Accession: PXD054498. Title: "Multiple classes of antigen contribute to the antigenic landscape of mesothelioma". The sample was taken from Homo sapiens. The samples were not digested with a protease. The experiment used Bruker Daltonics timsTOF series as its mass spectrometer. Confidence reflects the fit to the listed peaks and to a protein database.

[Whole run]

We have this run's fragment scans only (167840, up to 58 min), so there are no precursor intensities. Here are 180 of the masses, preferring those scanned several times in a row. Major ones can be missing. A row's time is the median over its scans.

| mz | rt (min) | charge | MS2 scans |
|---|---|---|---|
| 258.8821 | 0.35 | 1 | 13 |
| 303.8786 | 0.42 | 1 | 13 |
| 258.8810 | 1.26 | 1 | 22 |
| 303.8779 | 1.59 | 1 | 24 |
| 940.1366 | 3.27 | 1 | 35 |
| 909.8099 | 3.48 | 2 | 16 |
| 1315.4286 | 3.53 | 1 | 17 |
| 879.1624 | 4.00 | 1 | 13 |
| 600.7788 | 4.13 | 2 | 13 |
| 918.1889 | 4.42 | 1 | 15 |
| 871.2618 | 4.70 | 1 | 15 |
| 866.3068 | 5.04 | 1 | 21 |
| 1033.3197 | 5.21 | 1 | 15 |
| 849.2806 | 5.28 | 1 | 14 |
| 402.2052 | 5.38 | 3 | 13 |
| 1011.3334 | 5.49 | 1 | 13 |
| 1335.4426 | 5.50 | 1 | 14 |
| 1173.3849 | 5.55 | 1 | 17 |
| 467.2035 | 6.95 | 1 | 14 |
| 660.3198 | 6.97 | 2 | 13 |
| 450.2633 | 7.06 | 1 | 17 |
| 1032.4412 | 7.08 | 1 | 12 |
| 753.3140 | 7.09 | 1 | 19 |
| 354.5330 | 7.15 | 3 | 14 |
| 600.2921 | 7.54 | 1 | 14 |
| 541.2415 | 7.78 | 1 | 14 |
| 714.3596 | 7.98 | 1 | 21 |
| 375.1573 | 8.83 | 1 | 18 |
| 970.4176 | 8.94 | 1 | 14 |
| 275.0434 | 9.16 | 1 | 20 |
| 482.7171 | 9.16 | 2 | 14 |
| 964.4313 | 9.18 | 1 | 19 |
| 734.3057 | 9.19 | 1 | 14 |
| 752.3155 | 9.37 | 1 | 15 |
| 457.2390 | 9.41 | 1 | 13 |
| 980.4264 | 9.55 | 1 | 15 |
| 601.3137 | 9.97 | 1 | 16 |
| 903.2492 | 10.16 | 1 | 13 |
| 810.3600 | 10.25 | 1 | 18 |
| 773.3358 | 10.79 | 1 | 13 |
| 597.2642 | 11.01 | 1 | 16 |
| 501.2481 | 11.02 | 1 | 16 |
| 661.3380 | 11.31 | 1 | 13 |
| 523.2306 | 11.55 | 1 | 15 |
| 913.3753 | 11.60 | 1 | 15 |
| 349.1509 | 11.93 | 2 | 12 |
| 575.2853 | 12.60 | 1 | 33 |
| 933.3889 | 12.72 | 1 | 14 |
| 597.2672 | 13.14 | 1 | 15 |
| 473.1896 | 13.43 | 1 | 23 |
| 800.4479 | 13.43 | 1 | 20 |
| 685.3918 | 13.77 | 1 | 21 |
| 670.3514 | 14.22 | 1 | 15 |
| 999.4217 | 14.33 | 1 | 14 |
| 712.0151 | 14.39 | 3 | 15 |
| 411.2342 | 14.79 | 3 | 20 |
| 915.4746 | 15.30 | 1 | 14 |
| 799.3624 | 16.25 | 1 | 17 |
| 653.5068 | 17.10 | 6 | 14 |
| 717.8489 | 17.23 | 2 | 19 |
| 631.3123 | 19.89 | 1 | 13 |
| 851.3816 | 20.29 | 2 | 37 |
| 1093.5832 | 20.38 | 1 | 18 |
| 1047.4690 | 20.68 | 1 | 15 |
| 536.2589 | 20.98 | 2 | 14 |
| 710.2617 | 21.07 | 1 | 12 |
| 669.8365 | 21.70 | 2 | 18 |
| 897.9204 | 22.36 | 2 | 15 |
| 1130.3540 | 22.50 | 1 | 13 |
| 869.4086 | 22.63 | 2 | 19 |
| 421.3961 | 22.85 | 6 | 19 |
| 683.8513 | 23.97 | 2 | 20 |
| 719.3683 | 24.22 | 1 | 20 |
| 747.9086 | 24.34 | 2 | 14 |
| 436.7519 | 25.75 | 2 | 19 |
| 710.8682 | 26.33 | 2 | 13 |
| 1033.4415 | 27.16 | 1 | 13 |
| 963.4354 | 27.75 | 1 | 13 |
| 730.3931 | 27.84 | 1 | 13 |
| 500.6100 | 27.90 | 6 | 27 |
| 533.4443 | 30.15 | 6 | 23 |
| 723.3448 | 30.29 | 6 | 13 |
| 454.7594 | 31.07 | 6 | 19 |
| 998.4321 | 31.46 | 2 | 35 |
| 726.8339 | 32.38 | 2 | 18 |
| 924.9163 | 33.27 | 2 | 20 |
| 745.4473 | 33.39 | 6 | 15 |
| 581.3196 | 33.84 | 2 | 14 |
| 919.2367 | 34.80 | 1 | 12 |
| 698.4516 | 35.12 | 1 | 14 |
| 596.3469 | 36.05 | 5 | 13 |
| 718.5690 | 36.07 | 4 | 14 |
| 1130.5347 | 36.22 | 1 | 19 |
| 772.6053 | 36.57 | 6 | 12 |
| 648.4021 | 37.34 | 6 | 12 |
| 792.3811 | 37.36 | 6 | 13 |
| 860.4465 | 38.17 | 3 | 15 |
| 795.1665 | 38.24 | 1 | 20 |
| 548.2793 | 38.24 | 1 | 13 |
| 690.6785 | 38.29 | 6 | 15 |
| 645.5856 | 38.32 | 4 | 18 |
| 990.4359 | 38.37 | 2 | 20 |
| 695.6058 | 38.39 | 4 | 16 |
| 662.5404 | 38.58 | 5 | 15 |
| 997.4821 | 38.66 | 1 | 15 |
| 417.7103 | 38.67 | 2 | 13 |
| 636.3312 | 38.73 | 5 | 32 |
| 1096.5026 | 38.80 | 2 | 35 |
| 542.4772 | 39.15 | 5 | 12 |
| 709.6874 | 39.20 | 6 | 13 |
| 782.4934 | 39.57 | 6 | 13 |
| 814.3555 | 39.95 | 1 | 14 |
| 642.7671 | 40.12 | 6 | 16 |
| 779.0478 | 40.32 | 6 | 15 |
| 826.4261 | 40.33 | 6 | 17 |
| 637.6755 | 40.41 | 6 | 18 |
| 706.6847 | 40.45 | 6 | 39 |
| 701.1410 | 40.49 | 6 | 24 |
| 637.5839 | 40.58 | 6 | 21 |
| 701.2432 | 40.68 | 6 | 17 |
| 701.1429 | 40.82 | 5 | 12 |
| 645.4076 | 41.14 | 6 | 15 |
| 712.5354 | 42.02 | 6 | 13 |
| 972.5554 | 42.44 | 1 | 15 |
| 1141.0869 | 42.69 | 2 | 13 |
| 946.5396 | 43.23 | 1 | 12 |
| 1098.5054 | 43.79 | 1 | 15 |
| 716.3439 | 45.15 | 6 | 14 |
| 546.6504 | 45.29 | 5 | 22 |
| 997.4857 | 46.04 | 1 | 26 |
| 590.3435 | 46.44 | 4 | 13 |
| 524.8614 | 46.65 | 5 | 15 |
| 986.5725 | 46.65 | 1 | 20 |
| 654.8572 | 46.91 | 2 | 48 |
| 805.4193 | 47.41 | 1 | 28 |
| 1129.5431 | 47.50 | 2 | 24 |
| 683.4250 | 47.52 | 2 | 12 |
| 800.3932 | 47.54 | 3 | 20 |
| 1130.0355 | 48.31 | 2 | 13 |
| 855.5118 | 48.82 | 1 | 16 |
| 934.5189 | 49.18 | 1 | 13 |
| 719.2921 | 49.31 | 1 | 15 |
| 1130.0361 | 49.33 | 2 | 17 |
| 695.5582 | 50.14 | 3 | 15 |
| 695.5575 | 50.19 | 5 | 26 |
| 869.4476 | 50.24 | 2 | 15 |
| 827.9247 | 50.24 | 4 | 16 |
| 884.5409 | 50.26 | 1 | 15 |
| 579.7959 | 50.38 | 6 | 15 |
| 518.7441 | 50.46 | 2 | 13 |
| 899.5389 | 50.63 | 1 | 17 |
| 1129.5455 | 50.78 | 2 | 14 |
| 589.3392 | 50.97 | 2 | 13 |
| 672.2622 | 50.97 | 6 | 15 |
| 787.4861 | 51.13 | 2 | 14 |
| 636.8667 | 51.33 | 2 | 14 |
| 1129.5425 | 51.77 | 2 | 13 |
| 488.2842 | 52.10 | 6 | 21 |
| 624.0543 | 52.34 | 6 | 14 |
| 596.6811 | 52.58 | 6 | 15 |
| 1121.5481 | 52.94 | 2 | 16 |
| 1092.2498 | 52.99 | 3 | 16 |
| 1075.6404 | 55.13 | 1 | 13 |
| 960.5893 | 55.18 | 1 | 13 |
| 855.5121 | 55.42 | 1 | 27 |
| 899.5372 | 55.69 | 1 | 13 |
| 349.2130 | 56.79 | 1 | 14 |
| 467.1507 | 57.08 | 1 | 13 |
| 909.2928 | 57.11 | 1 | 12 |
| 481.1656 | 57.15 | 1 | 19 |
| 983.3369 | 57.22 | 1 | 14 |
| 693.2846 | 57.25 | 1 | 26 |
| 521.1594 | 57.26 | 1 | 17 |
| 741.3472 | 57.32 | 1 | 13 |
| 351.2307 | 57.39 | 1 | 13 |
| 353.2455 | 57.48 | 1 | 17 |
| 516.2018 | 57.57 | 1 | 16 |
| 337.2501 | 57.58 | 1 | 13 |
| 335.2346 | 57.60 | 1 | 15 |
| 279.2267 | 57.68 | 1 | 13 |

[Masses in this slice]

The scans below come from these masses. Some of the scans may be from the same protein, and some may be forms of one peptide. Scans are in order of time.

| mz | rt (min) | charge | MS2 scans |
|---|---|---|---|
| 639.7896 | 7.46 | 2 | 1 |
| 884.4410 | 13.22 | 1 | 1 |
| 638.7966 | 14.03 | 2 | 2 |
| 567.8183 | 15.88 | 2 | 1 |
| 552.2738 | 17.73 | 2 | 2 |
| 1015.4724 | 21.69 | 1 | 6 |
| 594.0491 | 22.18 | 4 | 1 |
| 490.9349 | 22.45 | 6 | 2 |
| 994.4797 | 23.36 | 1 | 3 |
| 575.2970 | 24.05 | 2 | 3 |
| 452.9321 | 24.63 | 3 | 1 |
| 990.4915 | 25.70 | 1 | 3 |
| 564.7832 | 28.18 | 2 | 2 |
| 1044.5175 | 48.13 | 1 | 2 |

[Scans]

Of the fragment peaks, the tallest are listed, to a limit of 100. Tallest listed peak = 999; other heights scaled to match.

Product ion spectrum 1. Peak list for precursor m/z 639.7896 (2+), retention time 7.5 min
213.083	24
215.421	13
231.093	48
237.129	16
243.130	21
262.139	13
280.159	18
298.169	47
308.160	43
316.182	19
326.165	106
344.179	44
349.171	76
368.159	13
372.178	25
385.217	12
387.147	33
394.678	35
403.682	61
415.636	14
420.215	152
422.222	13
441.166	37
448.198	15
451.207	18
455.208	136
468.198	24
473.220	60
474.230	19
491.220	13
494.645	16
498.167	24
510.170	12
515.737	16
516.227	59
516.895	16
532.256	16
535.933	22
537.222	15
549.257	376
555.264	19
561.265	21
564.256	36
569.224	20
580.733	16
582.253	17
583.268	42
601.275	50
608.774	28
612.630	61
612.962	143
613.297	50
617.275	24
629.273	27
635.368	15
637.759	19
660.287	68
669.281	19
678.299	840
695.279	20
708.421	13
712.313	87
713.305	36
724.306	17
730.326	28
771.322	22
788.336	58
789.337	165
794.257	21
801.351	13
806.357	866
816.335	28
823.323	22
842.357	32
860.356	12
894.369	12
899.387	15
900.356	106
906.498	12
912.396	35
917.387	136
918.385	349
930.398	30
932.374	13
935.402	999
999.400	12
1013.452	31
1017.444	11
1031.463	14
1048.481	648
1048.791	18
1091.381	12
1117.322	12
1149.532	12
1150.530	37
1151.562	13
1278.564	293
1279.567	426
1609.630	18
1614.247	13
Top hit: ETIEQEEASSR
Confidence: 0.99
Fragment matches: 420.215 -> y4, 549.257 -> y5, 678.299 -> y6, 806.357 -> y7, 403.682 -> y7^2, 935.402 -> y8, 468.198 -> y8^2, 1048.481 -> y9, 1149.532 -> y10, 231.093 -> b2, 344.179 -> b3, 473.220 -> b4, 601.275 -> b5, 730.326 -> b6, 930.398 -> b8, 1017.444 -> b9, 660.287 -> y6-18, 788.336 -> y7-18, 789.337 -> y7-17, 394.678 -> y7-18^2, 917.387 -> y8-18, 918.385 -> y8-17, 1031.463 -> y9-17, 515.737 -> y9-18^2, 516.227 -> y9-17^2, 213.083 -> b2-18, 326.165 -> b3-18, 455.208 -> b4-18, 583.268 -> b5-18, 712.313 -> b6-18, 713.305 -> b6-17, 912.396 -> b8-18, 999.400 -> b9-18, 316.182 -> a3, 1278.564 -> p, 243.130 -> int(IE), 387.147 -> int(EQE), 474.230 -> b4 isotope, 1279.567 -> p isotope

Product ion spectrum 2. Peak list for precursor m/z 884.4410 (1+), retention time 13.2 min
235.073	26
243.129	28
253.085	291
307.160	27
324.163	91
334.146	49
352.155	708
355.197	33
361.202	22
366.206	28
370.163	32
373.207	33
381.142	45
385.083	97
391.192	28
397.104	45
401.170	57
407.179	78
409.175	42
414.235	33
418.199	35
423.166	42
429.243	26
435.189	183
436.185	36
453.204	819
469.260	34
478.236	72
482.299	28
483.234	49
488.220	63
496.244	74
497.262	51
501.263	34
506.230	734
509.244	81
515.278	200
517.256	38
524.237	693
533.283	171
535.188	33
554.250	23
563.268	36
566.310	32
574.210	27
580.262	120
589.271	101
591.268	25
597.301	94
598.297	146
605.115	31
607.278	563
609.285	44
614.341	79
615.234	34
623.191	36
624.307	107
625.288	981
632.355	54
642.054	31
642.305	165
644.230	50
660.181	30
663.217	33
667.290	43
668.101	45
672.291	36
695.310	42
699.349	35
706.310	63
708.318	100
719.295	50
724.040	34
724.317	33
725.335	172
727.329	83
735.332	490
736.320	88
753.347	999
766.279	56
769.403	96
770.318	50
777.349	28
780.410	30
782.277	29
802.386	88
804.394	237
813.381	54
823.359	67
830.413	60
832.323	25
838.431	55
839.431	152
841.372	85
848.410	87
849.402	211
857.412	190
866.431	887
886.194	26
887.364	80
Top hit: DHVTATQL
Confidence: 0.99
Fragment matches: 361.202 -> y3, 533.283 -> y5, 632.355 -> y6, 769.403 -> y7, 253.085 -> b2, 352.155 -> b3, 453.204 -> b4, 524.237 -> b5, 625.288 -> b6, 753.347 -> b7, 414.235 -> y4-18, 515.278 -> y5-18, 614.341 -> y6-18, 435.189 -> b4-18, 506.230 -> b5-18, 607.278 -> b6-18, 735.332 -> b7-18, 736.320 -> b7-17, 324.163 -> a3, 496.244 -> a5, 725.335 -> a7, 866.431 -> p-18, 373.207 -> int(VTAT), 436.185 -> b4-18 isotope

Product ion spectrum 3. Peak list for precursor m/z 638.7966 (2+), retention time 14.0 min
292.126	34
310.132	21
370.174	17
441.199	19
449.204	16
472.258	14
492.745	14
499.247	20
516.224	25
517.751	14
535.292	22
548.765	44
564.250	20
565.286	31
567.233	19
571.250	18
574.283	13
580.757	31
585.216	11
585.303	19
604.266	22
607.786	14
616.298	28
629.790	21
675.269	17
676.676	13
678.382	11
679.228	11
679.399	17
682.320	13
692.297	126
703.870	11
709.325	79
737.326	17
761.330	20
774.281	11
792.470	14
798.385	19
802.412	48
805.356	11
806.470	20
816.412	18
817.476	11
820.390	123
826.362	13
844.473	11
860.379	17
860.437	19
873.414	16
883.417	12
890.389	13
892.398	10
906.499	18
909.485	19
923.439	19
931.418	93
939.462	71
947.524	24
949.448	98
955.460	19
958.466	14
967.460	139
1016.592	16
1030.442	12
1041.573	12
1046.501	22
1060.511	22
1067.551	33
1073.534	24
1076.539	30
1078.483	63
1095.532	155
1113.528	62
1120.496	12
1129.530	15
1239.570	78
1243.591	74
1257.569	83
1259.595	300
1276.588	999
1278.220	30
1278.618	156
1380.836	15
Top hit: REYNEKFQY
Confidence: 0.99
Fragment matches: 310.132 -> y2, 585.303 -> y4, 1120.496 -> y8, 449.204 -> b3, 692.297 -> b5, 820.390 -> b6, 967.460 -> b7, 1095.532 -> b8, 292.126 -> y2-18, 675.269 -> b5-17, 949.448 -> b7-18, 1078.483 -> b8-17, 939.462 -> a7, 629.790 -> p-18^2, 1276.588 -> p

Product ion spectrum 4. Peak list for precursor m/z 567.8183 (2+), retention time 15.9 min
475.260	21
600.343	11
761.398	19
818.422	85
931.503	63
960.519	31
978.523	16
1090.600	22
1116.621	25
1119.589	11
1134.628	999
Top hit: SVIGFRATQR
Confidence: 0.60
Fragment matches: 475.260 -> y4, 960.519 -> b9, 761.398 -> y6-17, 818.422 -> y7-17, 931.503 -> y8-17, 1134.628 -> p

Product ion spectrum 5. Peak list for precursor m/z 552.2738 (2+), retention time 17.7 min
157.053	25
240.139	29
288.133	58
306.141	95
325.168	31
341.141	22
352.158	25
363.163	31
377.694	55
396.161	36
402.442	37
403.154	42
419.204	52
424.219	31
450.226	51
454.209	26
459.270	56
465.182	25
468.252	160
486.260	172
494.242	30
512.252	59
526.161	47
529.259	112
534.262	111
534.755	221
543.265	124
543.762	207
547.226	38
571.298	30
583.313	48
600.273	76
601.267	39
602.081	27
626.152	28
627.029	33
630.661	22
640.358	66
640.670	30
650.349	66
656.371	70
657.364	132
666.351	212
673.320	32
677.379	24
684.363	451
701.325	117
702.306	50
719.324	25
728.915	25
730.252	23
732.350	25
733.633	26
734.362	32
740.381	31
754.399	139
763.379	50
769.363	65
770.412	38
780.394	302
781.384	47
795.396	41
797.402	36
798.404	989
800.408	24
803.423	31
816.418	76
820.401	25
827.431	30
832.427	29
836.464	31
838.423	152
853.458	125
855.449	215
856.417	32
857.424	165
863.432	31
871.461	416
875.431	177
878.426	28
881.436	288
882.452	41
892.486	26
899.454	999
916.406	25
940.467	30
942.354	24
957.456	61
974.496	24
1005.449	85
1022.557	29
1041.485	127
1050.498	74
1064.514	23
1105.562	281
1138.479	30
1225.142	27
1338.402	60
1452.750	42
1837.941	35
Top hit: EVRTPTNTW
Confidence: 0.99
Fragment matches: 306.141 -> y2, 719.324 -> y6, 875.431 -> y7, 974.496 -> y8, 486.260 -> b4, 583.313 -> b5, 684.363 -> b6, 798.404 -> b7, 899.454 -> b8, 450.226 -> b8^2, 288.133 -> y2-18, 403.154 -> y3-17, 600.273 -> y5-18, 601.267 -> y5-17, 701.325 -> y6-18, 702.306 -> y6-17, 857.424 -> y7-18, 957.456 -> y8-17, 468.252 -> b4-18, 666.351 -> b6-18, 780.394 -> b7-18, 781.384 -> b7-17, 881.436 -> b8-18, 656.371 -> a6, 770.412 -> a7, 871.461 -> a8, 543.265 -> p-18^2, 543.762 -> p-17^2, 882.452 -> b8-18 isotope

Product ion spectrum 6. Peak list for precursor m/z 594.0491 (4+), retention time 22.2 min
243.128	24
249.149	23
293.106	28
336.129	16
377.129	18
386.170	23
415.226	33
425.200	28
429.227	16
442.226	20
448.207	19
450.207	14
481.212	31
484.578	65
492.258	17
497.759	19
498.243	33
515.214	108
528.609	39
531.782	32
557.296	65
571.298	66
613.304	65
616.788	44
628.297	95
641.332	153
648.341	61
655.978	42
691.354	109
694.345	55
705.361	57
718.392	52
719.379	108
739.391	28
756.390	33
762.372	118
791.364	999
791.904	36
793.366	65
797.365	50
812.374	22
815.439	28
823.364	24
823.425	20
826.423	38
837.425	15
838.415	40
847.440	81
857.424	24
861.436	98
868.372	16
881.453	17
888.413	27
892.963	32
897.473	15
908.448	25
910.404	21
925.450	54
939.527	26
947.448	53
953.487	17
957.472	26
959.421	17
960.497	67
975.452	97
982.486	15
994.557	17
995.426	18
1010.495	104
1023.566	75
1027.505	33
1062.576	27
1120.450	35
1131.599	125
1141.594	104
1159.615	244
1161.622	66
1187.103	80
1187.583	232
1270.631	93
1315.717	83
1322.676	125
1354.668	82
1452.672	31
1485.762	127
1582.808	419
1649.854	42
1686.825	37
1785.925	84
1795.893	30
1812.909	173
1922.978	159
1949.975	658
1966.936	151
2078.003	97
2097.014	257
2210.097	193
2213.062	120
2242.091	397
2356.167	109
Top hit: YLERGGDPSKEPERVVHYEI
Confidence: 0.99
Fragment matches: 1141.594 -> y9, 571.298 -> y9^2, 1270.631 -> y10, 1485.762 -> y12, 1582.808 -> y13, 791.904 -> y13^2, 2097.014 -> y18, 2210.097 -> y19, 791.364 -> b7, 888.413 -> b8, 975.452 -> b9, 616.788 -> b11^2, 857.424 -> b15^2, 1812.909 -> b16, 1949.975 -> b17, 2242.091 -> b19, 243.128 -> y2-18, 897.473 -> y7-18, 1027.505 -> y8-17, 691.354 -> y11-17^2, 1795.893 -> b16-17, 947.448 -> a9, 293.106 -> int(YE), 386.170 -> int(RGGD), 442.226 -> int(PSKE), 718.392 -> int(PERVVH)

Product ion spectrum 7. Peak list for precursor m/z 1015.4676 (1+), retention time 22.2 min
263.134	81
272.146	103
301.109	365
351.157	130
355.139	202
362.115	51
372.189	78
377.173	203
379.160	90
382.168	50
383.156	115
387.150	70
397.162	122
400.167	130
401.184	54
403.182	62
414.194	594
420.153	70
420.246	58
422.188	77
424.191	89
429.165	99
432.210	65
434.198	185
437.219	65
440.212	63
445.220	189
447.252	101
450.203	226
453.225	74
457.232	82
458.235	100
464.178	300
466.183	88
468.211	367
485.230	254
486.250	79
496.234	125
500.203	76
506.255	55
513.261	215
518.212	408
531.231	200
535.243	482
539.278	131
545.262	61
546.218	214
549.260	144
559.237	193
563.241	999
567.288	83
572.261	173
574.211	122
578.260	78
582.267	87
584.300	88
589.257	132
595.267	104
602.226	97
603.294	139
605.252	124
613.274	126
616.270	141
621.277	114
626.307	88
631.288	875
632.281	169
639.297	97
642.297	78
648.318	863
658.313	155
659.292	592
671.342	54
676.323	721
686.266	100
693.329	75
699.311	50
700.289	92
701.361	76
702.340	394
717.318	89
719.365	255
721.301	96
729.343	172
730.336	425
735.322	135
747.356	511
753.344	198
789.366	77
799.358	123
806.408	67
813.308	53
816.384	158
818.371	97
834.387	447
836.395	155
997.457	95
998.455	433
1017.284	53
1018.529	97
Top hit: YVNGELASY
Confidence: 0.99
Fragment matches: 453.225 -> y4, 582.267 -> y5, 639.297 -> y6, 753.344 -> y7, 263.134 -> b2, 377.173 -> b3, 434.198 -> b4, 563.241 -> b5, 676.323 -> b6, 747.356 -> b7, 834.387 -> b8, 621.277 -> y6-18, 735.322 -> y7-18, 546.218 -> b5-17, 658.313 -> b6-18, 659.292 -> b6-17, 729.343 -> b7-18, 730.336 -> b7-17, 816.384 -> b8-18, 535.243 -> a5, 648.318 -> a6, 719.365 -> a7, 997.457 -> p-18, 998.455 -> p-17, 301.109 -> int(NGE), 414.194 -> int(NGEL)

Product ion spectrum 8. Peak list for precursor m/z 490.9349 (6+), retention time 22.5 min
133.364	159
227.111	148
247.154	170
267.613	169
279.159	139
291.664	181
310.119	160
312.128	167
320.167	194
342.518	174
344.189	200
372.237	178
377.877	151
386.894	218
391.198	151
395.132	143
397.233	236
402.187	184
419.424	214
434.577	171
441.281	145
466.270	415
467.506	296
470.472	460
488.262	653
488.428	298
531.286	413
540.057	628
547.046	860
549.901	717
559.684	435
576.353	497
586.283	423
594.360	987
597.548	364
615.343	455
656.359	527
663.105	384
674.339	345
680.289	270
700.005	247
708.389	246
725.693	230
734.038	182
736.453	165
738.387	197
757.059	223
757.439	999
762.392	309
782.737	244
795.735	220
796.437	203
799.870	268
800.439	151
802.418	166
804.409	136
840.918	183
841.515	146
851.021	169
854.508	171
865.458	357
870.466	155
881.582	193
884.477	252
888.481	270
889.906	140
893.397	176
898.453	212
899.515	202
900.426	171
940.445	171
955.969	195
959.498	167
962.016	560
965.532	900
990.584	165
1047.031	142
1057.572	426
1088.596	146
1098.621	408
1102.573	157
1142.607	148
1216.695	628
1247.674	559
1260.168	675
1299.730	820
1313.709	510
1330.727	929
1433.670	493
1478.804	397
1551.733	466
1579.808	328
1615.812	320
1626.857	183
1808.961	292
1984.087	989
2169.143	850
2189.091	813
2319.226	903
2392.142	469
Top hit: no reliable match

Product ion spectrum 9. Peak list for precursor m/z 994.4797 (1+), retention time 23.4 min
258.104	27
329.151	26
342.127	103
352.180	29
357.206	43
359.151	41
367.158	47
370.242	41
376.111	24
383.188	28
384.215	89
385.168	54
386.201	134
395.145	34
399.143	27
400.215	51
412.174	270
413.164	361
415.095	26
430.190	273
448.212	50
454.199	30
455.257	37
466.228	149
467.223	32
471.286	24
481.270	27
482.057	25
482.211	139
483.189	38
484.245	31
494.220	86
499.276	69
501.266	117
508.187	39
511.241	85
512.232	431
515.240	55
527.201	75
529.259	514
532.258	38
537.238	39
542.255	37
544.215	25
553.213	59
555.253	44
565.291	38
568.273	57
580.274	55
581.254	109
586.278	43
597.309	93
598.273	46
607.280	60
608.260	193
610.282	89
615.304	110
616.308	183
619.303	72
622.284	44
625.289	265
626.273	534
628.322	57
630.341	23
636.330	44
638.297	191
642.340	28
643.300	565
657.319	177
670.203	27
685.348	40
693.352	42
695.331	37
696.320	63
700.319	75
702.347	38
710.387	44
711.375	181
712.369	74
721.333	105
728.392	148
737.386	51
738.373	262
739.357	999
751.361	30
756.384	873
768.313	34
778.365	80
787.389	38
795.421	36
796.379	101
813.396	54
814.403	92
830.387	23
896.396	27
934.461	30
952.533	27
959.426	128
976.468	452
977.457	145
Top hit: QETAVNIGY
Confidence: 0.99
Fragment matches: 352.180 -> y3, 466.228 -> y4, 565.291 -> y5, 636.330 -> y6, 737.386 -> y7, 258.104 -> b2, 359.151 -> b3, 430.190 -> b4, 529.259 -> b5, 643.300 -> b6, 756.384 -> b7, 813.396 -> b8, 448.212 -> y4-18, 619.303 -> y6-17, 412.174 -> b4-18, 413.164 -> b4-17, 511.241 -> b5-18, 512.232 -> b5-17, 625.289 -> b6-18, 626.273 -> b6-17, 738.373 -> b7-18, 739.357 -> b7-17, 796.379 -> b8-17, 501.266 -> a5, 615.304 -> a6, 728.392 -> a7, 976.468 -> p-18, 977.457 -> p-17, 384.215 -> int(VNIG), 386.201 -> int(TAVN), 467.223 -> y4 isotope

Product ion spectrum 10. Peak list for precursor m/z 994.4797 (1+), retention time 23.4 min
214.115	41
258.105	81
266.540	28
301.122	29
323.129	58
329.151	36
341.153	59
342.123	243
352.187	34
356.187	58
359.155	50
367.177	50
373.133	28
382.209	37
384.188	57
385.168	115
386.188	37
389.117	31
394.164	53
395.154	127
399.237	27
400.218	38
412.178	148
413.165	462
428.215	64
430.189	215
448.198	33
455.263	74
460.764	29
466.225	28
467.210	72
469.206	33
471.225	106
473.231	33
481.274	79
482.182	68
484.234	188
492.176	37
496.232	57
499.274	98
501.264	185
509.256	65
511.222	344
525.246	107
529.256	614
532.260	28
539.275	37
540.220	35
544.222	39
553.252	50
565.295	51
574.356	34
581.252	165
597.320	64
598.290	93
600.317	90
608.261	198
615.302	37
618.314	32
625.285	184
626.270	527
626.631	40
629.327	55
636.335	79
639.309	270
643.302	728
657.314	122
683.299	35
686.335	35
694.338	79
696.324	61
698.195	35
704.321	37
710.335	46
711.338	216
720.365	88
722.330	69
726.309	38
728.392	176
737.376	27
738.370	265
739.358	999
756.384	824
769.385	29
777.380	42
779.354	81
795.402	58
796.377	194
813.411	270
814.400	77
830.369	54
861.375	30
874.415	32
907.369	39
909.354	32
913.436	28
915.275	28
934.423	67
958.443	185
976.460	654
The same precursor as scan 9 and at about the same time. The peaks in common include scan 9's b6, b7, b8, y3, y4, y5, y6 and y7.
Top hit: QETAVNIGY
Confidence: 0.99
Fragment matches: 352.187 -> y3, 466.225 -> y4, 565.295 -> y5, 636.335 -> y6, 737.376 -> y7, 258.105 -> b2, 359.155 -> b3, 430.189 -> b4, 529.256 -> b5, 643.302 -> b6, 756.384 -> b7, 813.411 -> b8, 720.365 -> y7-17, 412.178 -> b4-18, 413.165 -> b4-17, 625.285 -> b6-18, 626.270 -> b6-17, 738.370 -> b7-18, 739.358 -> b7-17, 795.402 -> b8-18, 796.377 -> b8-17, 501.264 -> a5, 615.302 -> a6, 728.392 -> a7, 976.460 -> p-18, 214.115 -> int(VN)

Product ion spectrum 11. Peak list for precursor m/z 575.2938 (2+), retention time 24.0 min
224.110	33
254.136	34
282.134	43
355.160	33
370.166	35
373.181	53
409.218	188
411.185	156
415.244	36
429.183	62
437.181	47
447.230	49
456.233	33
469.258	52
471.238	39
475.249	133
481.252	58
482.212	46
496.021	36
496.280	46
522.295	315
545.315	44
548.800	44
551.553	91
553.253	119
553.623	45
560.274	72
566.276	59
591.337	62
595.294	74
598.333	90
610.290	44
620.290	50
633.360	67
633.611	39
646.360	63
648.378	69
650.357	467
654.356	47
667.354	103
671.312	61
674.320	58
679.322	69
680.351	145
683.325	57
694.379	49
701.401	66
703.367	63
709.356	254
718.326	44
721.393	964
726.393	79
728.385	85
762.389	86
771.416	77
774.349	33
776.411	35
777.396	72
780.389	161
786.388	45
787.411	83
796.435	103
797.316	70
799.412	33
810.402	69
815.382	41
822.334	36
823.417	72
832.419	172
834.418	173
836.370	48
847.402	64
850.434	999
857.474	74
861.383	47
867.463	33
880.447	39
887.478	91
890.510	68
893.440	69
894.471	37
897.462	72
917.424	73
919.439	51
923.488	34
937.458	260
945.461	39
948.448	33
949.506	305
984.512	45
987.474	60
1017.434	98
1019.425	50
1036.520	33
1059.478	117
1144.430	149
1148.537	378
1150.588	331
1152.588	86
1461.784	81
Top hit: EAVEAQIRSF
Confidence: 0.99
Fragment matches: 409.218 -> y3, 522.295 -> y4, 650.357 -> y5, 721.393 -> y6, 850.434 -> y7, 949.506 -> y8, 475.249 -> y8^2, 429.183 -> b4, 897.462 -> b8, 984.512 -> b9, 703.367 -> y6-18, 832.419 -> y7-18, 282.134 -> b3-18, 411.185 -> b4-18, 482.212 -> b5-18, 610.290 -> b6-18, 880.447 -> b8-17, 566.276 -> p-18^2

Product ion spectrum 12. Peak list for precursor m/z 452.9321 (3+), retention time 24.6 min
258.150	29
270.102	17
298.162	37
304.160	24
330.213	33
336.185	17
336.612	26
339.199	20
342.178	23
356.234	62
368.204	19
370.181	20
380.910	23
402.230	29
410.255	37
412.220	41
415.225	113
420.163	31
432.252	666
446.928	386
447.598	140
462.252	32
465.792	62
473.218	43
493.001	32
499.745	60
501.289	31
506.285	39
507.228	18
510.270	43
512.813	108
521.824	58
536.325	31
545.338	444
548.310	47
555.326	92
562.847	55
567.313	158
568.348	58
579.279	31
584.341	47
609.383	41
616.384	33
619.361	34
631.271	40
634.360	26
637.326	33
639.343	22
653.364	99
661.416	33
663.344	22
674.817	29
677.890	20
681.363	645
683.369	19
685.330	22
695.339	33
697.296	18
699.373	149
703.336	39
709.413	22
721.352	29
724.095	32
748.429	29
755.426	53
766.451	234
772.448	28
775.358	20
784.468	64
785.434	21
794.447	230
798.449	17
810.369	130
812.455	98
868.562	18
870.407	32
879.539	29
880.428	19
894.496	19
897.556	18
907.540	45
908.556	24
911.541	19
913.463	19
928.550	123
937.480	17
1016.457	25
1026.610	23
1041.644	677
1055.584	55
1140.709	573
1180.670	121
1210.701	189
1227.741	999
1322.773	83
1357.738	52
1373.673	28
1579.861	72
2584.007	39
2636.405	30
Top hit: ESVLRNIIKER
Confidence: 0.99
Fragment matches: 304.160 -> y2, 432.252 -> y3, 545.338 -> y4, 928.550 -> y7, 1041.644 -> y8, 1140.709 -> y9, 380.910 -> y9^3, 1227.741 -> y10, 699.373 -> b6, 812.455 -> b7, 415.225 -> y3-17, 755.426 -> y6-17, 911.541 -> y7-17, 512.813 -> y8-17^2, 567.313 -> b5-18, 681.363 -> b6-18, 794.447 -> b7-18, 784.468 -> a7, 446.928 -> p-18^3

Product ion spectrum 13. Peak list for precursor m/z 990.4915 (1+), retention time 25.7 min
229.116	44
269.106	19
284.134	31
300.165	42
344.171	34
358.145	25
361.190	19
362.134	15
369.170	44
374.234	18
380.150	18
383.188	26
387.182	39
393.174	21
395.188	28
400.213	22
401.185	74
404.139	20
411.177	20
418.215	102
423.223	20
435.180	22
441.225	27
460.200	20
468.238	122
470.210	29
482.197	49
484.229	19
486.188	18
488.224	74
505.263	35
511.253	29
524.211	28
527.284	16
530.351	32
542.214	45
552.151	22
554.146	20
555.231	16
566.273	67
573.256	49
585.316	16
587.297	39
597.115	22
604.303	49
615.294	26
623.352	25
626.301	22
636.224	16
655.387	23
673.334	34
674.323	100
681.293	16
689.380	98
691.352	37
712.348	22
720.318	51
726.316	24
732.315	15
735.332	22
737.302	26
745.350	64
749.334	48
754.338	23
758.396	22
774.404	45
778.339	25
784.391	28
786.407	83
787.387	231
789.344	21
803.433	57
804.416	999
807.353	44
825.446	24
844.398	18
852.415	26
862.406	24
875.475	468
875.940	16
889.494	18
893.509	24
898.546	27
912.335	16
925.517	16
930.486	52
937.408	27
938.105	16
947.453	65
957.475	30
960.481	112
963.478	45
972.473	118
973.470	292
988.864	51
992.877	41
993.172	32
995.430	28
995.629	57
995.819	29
Top hit: DIASVSGRW
Confidence: 0.99
Fragment matches: 361.190 -> y2, 418.215 -> y3, 505.263 -> y4, 604.303 -> y5, 691.352 -> y6, 875.475 -> y8, 229.116 -> b2, 300.165 -> b3, 387.182 -> b4, 786.407 -> b8, 400.213 -> y3-18, 488.224 -> y4-17, 587.297 -> y5-17, 673.334 -> y6-18, 674.323 -> y6-17, 745.350 -> y7-17, 369.170 -> b4-18, 468.238 -> b5-18, 972.473 -> p-18, 973.470 -> p-17

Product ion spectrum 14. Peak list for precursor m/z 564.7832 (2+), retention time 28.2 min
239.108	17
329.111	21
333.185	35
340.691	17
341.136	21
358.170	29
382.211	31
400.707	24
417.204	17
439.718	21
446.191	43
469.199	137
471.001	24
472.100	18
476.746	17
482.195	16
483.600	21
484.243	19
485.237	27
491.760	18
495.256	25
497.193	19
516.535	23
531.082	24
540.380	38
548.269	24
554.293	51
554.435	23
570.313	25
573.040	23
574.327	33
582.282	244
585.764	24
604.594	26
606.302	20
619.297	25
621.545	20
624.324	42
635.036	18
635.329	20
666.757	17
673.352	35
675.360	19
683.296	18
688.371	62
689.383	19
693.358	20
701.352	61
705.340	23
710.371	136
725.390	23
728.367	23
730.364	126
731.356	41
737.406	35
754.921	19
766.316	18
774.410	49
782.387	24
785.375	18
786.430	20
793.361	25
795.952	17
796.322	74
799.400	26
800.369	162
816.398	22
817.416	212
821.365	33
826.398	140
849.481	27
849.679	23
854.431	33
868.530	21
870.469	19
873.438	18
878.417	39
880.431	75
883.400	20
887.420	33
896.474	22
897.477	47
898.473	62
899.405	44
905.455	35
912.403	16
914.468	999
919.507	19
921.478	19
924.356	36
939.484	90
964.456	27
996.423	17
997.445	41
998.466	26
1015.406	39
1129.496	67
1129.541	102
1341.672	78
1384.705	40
Top hit: DVPENQLKW
Confidence: 0.99
Fragment matches: 333.185 -> y2, 574.327 -> y4, 688.371 -> y5, 817.416 -> y6, 914.468 -> y7, 683.296 -> b6, 799.400 -> y6-18, 469.199 -> int(PENQ), 485.237 -> int(ENQL), 582.282 -> int(PENQL), 710.371 -> int(PENQLK), 689.383 -> y5 isotope

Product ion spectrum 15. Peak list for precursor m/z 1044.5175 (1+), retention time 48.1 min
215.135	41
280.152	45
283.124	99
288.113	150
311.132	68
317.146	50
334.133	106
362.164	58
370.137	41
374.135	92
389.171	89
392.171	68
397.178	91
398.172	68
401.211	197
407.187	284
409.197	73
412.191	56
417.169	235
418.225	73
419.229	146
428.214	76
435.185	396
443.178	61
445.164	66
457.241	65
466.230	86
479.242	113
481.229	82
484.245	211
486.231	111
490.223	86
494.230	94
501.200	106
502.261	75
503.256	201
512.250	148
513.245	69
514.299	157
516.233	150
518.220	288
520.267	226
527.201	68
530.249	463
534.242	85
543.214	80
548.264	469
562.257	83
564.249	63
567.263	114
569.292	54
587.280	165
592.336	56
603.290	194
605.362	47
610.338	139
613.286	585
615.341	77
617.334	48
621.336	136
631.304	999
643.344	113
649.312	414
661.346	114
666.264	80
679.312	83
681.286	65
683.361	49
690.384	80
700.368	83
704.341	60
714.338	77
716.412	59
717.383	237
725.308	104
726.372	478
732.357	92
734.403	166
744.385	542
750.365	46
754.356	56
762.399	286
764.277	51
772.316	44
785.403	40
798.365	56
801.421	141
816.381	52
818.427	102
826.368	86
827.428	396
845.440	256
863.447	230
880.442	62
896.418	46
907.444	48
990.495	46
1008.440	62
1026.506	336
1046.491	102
Top hit: TEGFITLTY
Confidence: 0.99
Fragment matches: 283.124 -> y2, 610.338 -> y5, 288.113 -> b3, 435.185 -> b4, 548.264 -> b5, 649.312 -> b6, 762.399 -> b7, 863.447 -> b8, 479.242 -> y4-18, 592.336 -> y5-18, 417.169 -> b4-18, 530.249 -> b5-18, 631.304 -> b6-18, 744.385 -> b7-18, 845.440 -> b8-18, 407.187 -> a4, 520.267 -> a5, 734.403 -> a7, 1026.506 -> p-18, 334.133 -> int(EGF), 419.229 -> int(GFIT)

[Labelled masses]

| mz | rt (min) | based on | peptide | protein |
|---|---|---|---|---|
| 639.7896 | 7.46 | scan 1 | ETIEQEEASSR | SLC6A19 |
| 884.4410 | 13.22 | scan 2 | DHVTATQL | LRBA |
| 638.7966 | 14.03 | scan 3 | REYNEKFQY | ATP8B2 (or a close relative) |
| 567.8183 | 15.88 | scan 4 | SVIGFRATQR (uncertain) | SLC6A19, if the peptide is right |
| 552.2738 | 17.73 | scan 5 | EVRTPTNTW | BICC1 |
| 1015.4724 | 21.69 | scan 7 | YVNGELASY | LRBA |
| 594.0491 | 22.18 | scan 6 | YLERGGDPSKEPERVVHYEI | NDUFB8 |
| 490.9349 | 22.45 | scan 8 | not assigned | - |
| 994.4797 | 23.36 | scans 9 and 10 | QETAVNIGY | ATP8B2 |
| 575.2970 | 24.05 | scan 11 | EAVEAQIRSF | LRBA |
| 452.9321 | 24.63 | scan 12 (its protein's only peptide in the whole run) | ESVLRNIIKER | CYP20A1 (rests on one peptide) |
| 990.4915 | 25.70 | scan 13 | DIASVSGRW | BICC1 |
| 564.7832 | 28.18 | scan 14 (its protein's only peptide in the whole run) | DVPENQLKW | GPR137C (rests on one peptide) |
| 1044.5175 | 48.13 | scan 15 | TEGFITLTY | IGF2R |

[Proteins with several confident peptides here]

- Scans 2, 7 and 11: 3 peptides of Lipopolysaccharide-responsive and beige-like anchor protein (LRBA, P50851). These scans cover residues 319-327, 1946-1953 and 2465-2474 of its 2863 residues.
- Scans 3, 9 and 10: 2 peptides of Phospholipid-transporting ATPase ID (ATP8B2, P98198). These scans cover residues 40-48 and 697-705 of its 1209 residues. 1 of the peptides could also come from a close relative.
- Scans 5 and 13: 2 peptides of Protein bicaudal C homolog 1 (BICC1, Q9H694). These scans cover residues 750-758 and 966-974 of its 974 residues.